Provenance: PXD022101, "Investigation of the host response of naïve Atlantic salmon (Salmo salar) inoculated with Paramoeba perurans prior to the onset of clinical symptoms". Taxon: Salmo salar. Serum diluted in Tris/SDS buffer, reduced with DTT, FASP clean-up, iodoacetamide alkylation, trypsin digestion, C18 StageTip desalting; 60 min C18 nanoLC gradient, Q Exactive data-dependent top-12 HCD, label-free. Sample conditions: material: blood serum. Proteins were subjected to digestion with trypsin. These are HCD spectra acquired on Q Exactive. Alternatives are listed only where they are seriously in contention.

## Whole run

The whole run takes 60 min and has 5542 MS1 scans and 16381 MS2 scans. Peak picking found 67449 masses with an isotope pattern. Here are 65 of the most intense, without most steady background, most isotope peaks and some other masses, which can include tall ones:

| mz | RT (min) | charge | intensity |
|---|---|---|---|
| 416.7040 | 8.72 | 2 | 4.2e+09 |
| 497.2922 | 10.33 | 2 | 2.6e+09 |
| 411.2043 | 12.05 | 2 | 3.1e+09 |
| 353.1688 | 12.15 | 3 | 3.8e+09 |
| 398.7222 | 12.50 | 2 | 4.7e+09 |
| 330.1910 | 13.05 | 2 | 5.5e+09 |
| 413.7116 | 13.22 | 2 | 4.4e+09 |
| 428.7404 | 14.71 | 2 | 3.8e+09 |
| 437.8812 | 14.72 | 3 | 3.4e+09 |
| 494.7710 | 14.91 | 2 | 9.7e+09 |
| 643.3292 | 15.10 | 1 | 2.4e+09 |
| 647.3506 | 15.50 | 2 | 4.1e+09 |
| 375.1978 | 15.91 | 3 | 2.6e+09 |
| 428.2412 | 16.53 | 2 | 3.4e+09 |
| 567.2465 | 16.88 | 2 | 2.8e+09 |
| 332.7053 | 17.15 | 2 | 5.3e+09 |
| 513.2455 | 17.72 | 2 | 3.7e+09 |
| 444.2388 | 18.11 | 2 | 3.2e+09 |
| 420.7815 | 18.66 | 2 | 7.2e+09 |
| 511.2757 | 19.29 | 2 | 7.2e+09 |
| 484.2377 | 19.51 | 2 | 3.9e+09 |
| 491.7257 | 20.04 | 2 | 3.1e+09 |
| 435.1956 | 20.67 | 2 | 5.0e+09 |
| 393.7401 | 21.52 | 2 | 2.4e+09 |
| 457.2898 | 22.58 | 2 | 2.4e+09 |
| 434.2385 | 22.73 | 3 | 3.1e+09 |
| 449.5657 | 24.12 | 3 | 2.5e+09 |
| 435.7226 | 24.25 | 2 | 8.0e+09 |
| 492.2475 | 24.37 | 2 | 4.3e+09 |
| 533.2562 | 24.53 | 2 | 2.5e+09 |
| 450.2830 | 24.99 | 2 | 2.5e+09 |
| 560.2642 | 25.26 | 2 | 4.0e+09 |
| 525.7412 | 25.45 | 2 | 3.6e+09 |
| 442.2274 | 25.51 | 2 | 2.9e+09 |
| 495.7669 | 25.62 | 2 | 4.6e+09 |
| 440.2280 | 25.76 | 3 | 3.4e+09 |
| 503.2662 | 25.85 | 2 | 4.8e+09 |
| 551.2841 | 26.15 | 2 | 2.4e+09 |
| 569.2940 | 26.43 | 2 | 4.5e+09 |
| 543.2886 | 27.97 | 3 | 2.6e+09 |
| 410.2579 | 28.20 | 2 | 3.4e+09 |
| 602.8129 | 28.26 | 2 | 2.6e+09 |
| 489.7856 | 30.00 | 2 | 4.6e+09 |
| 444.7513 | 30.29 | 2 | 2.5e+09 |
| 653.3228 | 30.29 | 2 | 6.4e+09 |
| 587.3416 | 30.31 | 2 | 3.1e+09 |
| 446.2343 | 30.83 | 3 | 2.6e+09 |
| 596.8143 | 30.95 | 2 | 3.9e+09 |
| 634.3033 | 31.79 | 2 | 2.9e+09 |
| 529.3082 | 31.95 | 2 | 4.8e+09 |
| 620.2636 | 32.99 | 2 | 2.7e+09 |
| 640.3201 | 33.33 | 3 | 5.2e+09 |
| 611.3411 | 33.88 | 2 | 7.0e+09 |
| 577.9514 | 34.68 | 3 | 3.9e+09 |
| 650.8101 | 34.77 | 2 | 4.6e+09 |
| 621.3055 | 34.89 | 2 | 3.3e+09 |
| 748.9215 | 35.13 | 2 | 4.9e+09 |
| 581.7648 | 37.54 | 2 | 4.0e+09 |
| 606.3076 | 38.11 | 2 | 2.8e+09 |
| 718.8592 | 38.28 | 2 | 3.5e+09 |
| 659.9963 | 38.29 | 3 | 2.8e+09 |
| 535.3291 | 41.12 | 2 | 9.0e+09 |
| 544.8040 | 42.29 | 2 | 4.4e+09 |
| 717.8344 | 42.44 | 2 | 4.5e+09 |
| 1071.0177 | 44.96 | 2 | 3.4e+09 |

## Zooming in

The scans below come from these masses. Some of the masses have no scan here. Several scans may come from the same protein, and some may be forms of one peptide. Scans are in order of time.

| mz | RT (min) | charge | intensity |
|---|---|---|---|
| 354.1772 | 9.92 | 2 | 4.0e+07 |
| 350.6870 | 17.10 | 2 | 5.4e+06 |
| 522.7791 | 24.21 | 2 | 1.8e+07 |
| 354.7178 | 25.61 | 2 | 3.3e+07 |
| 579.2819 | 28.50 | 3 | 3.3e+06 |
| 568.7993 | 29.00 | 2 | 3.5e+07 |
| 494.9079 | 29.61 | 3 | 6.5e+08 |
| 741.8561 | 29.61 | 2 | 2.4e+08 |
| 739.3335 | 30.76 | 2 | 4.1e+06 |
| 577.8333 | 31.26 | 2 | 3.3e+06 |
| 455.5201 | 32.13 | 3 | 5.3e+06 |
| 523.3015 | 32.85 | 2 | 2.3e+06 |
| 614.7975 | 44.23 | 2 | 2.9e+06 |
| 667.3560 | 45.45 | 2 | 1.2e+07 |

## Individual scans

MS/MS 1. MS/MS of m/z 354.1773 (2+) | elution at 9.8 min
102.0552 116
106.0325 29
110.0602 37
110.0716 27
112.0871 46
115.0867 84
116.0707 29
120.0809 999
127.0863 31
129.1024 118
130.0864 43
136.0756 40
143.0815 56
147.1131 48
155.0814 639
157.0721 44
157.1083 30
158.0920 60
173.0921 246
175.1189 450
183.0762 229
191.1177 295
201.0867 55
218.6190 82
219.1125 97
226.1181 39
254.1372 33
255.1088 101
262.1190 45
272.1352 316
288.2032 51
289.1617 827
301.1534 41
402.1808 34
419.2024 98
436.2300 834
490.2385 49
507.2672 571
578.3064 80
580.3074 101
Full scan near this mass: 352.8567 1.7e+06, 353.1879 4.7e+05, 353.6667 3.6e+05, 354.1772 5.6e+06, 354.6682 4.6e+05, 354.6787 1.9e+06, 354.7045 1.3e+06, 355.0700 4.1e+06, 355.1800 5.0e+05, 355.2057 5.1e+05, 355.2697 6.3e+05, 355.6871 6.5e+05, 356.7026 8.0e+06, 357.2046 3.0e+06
Top hit: EAAGFGR (0.40) or EAAFGGR (0.15)
Peak labels (first sequence):
102.0552	a1
112.0871	immonium R-NH3
115.0867	int AA-CO
120.0809	immonium F
143.0815	int AA
157.1083	y1-H2O
158.0920	y1-NH3
173.0921	a2
175.1189	y1
183.0762	b2-H2O
201.0867	b2
218.6190	y4++
254.1372	y5++
262.1190	int GFG
419.2024	y4-NH3
436.2300	y4
490.2385	y5-NH3
507.2672	y5
578.3064	y6

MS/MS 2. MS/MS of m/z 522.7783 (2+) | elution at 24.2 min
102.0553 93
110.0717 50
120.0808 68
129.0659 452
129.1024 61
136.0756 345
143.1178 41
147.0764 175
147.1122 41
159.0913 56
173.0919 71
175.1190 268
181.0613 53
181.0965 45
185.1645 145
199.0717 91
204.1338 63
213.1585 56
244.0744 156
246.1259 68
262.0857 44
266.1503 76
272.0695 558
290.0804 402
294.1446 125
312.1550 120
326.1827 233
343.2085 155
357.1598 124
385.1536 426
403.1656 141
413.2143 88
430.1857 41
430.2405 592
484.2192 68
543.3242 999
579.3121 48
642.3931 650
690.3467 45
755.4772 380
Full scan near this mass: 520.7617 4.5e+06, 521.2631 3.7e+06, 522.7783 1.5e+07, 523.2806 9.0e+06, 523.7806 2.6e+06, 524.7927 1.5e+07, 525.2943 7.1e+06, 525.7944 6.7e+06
Top hit: EC[Carbamidomethyl]LVISPAR (0.99)
Peak labels:
102.0553	a1
175.1190	y1
185.1645	int LV-CO
213.1585	int LV
262.0857	a2
272.0695	b2-H2O
290.0804	b2
326.1827	y3-NH3
343.2085	y3
385.1536	b3-H2O
403.1656	b3
413.2143	y4-NH3
430.2405	y4
484.2192	b4-H2O
543.3242	y5
642.3931	y6
755.4772	y7

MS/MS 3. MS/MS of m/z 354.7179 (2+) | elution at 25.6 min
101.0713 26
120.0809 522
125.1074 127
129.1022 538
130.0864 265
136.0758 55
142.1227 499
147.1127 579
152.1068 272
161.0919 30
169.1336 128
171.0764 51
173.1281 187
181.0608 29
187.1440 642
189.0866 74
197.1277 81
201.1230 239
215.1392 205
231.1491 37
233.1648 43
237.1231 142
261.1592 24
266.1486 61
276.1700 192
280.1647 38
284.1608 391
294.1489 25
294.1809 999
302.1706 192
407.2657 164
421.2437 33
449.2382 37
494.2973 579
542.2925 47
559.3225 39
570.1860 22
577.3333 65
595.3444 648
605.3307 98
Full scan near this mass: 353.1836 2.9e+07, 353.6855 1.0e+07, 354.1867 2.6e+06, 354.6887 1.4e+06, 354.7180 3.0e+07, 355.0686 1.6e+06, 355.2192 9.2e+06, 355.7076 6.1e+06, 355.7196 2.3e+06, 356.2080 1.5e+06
Top hit: no confident match

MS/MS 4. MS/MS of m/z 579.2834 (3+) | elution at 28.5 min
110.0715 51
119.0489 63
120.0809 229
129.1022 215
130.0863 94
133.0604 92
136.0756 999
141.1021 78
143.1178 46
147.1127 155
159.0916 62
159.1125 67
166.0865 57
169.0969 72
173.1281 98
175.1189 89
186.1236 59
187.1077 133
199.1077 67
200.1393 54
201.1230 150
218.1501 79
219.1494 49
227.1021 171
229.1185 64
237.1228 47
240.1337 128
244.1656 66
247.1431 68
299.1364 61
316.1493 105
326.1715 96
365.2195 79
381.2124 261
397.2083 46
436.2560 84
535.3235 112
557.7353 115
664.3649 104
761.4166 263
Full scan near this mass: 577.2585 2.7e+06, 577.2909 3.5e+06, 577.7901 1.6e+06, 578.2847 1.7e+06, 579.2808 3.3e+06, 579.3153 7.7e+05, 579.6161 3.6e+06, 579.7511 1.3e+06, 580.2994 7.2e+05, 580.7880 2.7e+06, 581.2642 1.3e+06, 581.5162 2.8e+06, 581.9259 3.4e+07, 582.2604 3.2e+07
Top hit: AK[Carbamidomethyl]MSYYSSPEVAFAK (0.35) or [Carbamidomethyl]-AKMSYYSSPEVAFAK (0.35)
Peak labels (first sequence):
120.0809	b2-H2O++
129.1022	y1-H2O
130.0863	y1-NH3
136.0756	immonium Y
147.1127	y1
199.1077	int PE-CO
200.1393	y2-H2O
201.1230	y2-NH3
218.1501	y2
227.1021	int PE
229.1185	b4-H2O++
240.1337	b2-NH3
326.1715	int PEV
365.2195	y3
381.2124	y7++
397.2083	int PEVA
436.2560	y4
535.3235	y5
664.3649	y6
761.4166	y7

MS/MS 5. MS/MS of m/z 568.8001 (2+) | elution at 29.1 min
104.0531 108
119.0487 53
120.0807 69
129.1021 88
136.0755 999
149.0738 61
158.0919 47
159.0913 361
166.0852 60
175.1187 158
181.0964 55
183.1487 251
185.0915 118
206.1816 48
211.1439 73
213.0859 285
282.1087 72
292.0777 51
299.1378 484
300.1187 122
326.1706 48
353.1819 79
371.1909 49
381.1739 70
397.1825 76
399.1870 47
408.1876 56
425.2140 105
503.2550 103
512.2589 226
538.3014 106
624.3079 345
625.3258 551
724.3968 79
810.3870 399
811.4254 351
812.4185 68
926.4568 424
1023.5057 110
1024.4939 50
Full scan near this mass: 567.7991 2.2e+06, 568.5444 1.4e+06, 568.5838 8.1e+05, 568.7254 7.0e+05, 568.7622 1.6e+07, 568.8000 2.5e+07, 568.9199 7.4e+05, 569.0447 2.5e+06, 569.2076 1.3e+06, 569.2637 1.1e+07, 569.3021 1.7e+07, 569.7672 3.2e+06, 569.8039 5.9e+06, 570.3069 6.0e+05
Top hit: LPDSVSISYR (0.99)
Peak labels:
136.0755	immonium Y
158.0919	y1-NH3
175.1187	y1
183.1487	a2
185.0915	int PD-CO
211.1439	b2
213.0859	int PD
282.1087	int PDS-H2O
300.1187	int PDS
326.1706	b3
399.1870	int PDSV
408.1876	y3-NH3
425.2140	y3
503.2550	y9-H2O++
512.2589	y9++
538.3014	y4
625.3258	y5
724.3968	y6
811.4254	y7
926.4568	y8
1023.5057	y9

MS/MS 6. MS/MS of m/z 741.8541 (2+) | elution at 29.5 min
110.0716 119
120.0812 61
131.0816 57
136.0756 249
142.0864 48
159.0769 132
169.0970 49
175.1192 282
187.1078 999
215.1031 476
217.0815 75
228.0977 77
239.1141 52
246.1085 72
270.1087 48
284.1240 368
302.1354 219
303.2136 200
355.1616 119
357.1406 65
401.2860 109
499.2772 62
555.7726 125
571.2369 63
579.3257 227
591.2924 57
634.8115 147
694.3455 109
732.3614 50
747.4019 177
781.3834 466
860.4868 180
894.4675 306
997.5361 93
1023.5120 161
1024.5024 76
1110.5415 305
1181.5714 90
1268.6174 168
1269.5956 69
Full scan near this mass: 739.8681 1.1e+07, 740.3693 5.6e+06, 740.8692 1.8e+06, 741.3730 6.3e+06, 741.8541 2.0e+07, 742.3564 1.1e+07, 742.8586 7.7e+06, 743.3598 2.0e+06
Top hit: DVSASEISDFEKR (0.99)
Peak labels:
120.0812	immonium F
131.0816	int SA-CO
159.0769	int SA
175.1192	y1
187.1078	a2
215.1031	b2
217.0815	int SE
228.0977	int SAS-H2O
246.1085	int SAS
284.1240	b3-H2O
302.1354	b3
303.2136	y2
355.1616	b4-H2O
555.7726	y9++
571.2369	b6-H2O
579.3257	y4
591.2924	y10++
634.8115	y11++
694.3455	y5
781.3834	y6
894.4675	y7
1023.5120	y8
1110.5415	y9
1181.5714	y10
1268.6174	y11

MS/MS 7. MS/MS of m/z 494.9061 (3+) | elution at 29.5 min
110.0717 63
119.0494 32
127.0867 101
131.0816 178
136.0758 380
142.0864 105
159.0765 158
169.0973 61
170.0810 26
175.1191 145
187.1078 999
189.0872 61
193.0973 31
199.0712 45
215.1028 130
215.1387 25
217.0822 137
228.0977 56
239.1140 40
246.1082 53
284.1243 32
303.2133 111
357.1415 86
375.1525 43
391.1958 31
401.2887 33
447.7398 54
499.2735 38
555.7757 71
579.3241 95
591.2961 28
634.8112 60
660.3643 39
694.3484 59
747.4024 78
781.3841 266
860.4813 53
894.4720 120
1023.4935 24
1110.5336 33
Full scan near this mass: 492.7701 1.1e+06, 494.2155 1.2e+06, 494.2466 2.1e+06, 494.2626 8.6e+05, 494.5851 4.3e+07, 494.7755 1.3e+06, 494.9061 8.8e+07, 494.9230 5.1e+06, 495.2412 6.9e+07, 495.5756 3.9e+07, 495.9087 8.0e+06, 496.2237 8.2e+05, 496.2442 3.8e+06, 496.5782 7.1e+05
The same neutral mass as scan 6, at another charge and at about the same time. Shared peaks include that scan's y4, y5, y6, y7, y9, y9++, y10++ and y11++.
Top hit: DVSASEISDFEKR (0.99)
Peak labels:
131.0816	int SA-CO
159.0765	int SA
175.1191	y1
187.1078	a2
189.0872	int SE-CO
199.0712	int SE-H2O
215.1028	b2
217.0822	int SE
228.0977	int SAS-H2O
246.1082	int SAS
284.1243	b3-H2O
303.2133	y2
375.1525	int SASE
391.1958	y6++
447.7398	y7++
555.7757	y9++
579.3241	y4
591.2961	y10++
634.8112	y11++
694.3484	y5
781.3841	y6
894.4720	y7
1110.5336	y9
Probable second peptide in the scan: YGYTHLSSGDLLR/3 at m/z 494.58, with y3 401.2887, y6 660.3643, y7 747.4024, y8 860.4813

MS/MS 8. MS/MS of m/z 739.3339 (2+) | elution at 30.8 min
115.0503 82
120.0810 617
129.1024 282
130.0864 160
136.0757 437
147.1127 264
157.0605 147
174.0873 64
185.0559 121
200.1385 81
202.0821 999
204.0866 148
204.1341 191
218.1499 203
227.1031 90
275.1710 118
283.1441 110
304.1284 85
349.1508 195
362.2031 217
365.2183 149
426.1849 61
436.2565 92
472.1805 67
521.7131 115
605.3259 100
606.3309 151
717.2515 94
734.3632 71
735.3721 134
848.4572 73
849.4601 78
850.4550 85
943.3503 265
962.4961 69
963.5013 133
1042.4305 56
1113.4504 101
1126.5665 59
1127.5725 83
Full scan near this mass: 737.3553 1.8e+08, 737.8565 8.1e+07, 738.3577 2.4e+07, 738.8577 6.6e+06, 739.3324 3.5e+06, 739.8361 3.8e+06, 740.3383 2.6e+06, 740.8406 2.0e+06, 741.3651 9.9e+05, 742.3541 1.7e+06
Top hit: M[Oxidation]SYYS[Dehydrated]SPEVAFAK (0.40) or M[Oxidation]S[Dehydrated]YYSSPEVAFAK (0.40)
Peak labels (first sequence):
120.0810	immonium F
129.1024	y1-H2O
130.0864	y1-NH3
136.0757	immonium Y
147.1127	y1
200.1385	y2-H2O
218.1499	y2
365.2183	y3
436.2565	y4
717.2515	b6
848.4572	y8
849.4601	y8 iso1
943.3503	b8
1042.4305	b9
1113.4504	b10

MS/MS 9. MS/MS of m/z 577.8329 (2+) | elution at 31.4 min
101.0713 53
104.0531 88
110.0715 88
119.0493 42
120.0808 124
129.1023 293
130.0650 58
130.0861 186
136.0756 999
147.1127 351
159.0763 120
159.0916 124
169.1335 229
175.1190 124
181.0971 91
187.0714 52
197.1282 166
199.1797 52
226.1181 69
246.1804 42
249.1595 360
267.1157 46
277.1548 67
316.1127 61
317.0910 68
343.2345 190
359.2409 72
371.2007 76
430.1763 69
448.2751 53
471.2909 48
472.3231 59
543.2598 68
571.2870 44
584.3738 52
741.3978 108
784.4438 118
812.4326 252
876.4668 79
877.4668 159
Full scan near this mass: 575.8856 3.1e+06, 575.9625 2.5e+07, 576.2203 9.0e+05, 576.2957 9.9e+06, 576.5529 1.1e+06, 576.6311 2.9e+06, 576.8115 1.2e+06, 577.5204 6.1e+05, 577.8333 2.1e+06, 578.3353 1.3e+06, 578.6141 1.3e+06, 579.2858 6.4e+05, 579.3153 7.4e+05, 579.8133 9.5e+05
Top hit: M[Oxidation]NT[Dehydrated]ILLGAPVK (0.85)
Peak labels:
104.0531	immonium M
129.1023	y1-H2O
130.0861	y1-NH3
147.1127	y1
226.1181	int GAP
246.1804	y2
343.2345	y3
471.2909	y5
571.2870	b5
584.3738	y6
741.3978	b7
812.4326	b8

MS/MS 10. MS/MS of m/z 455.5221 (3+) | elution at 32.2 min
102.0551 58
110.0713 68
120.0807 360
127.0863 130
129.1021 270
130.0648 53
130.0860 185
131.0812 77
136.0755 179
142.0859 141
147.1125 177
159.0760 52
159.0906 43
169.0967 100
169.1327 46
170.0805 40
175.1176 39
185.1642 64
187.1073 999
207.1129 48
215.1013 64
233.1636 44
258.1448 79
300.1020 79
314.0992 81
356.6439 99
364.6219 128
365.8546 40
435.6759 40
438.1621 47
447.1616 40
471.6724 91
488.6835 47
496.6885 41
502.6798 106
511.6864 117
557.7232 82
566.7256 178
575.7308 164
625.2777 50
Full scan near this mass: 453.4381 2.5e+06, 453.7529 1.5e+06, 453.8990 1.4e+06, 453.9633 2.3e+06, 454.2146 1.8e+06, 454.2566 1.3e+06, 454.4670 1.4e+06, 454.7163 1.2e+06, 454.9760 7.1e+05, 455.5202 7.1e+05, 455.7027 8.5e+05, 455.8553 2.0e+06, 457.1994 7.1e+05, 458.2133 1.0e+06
Top hit: DVSASEISDFEK plus a calcium ion in place of two protons (+37.947 Da), site not determined (0.40)
Peak labels:
102.0551	immonium E
120.0807	immonium F
129.1021	y1-H2O
130.0648	y2-NH3++
130.0860	y1-NH3
131.0812	int SA-CO
147.1125	y1
159.0760	int SA
187.1073	a2
215.1013	b2
258.1448	y2-H2O
496.6885	y8++
566.7256	y10-H2O++
575.7308	y10++
625.2777	y5

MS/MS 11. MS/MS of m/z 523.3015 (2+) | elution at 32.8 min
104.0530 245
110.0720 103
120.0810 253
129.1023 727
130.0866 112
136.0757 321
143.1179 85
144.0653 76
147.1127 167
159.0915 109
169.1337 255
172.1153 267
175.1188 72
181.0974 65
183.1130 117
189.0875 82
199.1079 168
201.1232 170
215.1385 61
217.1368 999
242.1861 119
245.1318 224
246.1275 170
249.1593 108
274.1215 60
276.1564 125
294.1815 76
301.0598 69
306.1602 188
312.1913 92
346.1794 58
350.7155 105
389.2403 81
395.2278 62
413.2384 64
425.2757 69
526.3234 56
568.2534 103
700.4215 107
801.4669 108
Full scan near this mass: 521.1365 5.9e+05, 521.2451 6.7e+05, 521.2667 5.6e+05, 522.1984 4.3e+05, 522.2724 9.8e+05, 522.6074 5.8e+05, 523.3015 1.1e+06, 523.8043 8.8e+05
Top hit: MITPTILKE (0.98)
Peak labels:
104.0530	immonium M
217.1368	a2
245.1318	b2
276.1564	y2
294.1815	int ITP-H2O
312.1913	int ITP
346.1794	b3
350.7155	y6++
389.2403	y3
413.2384	int ITPT
425.2757	int PTIL
700.4215	y6
801.4669	y7

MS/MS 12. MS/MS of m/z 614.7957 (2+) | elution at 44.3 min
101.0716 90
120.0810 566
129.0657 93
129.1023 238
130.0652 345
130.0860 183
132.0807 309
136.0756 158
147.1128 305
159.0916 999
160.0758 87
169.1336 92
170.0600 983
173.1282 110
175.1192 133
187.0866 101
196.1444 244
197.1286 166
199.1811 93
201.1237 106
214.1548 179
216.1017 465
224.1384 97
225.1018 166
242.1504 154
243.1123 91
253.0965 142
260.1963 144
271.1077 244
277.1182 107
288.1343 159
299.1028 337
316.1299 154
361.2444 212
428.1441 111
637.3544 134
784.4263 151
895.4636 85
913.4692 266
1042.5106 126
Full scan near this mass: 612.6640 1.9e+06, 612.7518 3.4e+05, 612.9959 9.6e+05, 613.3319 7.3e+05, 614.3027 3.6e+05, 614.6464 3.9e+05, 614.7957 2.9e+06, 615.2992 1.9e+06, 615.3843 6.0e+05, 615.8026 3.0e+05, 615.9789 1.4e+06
Top hit: WEEFFQ[Deamidated]TLK (0.98)
Peak labels:
120.0810	immonium F
129.1023	y1-H2O
130.0860	y1-NH3
147.1128	y1
159.0916	immonium W
260.1963	y2
288.1343	a2
316.1299	b2
361.2444	y3
637.3544	y5
784.4263	y6
895.4636	y7-H2O
913.4692	y7
1042.5106	y8

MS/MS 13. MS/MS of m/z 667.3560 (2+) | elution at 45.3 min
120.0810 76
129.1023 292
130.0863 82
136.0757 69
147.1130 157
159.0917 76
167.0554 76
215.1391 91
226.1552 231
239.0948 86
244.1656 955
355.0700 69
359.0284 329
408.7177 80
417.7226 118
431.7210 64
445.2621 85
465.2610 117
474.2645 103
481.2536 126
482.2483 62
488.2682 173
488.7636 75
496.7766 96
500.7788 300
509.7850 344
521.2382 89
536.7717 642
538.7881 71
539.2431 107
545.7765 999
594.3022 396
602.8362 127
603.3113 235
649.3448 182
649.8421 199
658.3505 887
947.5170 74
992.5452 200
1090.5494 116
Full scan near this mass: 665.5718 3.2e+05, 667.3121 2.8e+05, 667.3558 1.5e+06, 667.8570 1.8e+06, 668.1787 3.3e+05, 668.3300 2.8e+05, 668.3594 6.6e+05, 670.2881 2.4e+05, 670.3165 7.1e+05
Top hit: no reliable match

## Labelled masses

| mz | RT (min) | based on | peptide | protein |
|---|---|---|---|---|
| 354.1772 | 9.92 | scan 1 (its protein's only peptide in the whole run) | EAAGFGR (only a guess) | Thioredoxin reductase 1, cytoplasmic isoform X1 (A0ABM3F3V9), if the peptide is right (rests on one peptide) |
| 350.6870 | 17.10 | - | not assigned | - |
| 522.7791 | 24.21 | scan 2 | EC[Carbamidomethyl]LVISPAR | Vascular cell adhesion protein 1-like isoform X1 (A0ABM3CJ42) |
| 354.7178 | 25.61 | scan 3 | not assigned | - |
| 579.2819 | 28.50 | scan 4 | AK[Carbamidomethyl]MSYYSSPEVAFAK (only a guess) | Protein LEG1 homolog (A0A1S3S853), if the peptide is right |
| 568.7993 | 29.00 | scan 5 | LPDSVSISYR | Vascular cell adhesion protein 1-like isoform X1 (A0ABM3CJ42) |
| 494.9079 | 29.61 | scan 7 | DVSASEISDFEKR | Protein LEG1 homolog (A0A1S3S853) |
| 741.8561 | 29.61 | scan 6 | DVSASEISDFEKR | Protein LEG1 homolog (A0A1S3S853) |
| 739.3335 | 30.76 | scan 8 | M[Oxidation]SYYS[Dehydrated]SPEVAFAK (site uncertain) | Protein LEG1 homolog (A0A1S3S853) |
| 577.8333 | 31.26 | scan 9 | M[Oxidation]NT[Dehydrated]ILLGAPVK | Protein LEG1 homolog (A0A1S3S853) |
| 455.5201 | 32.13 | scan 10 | DVSASEISDFEK + a calcium ion in place of two protons (+37.947 Da) (site open) (only a guess) | Protein LEG1 homolog (A0A1S3S853), if the peptide is right |
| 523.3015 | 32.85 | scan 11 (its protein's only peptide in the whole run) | MITPTILKE | gamt (rests on one peptide) |
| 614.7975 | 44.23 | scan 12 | WEEFFQ[Deamidated]TLK | Protein LEG1 homolog (A0A1S3S853) |
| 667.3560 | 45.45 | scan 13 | not assigned | - |

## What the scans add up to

- Scans 2 and 5: 2 peptides of Vascular cell adhesion protein 1-like isoform X1 (LOC106595424, A0ABM3CJ42). These scans cover residues 22-30 and 104-113 of its 330 residues.
- Scans 6, 7, 8, 9 and 12: 4 peptides of Protein LEG1 homolog (LOC106607754, A0A1S3S853). These scans cover residues 183-204, 230-242 and 304-314 of its 363 residues. Scans 4 and 10 may belong here too.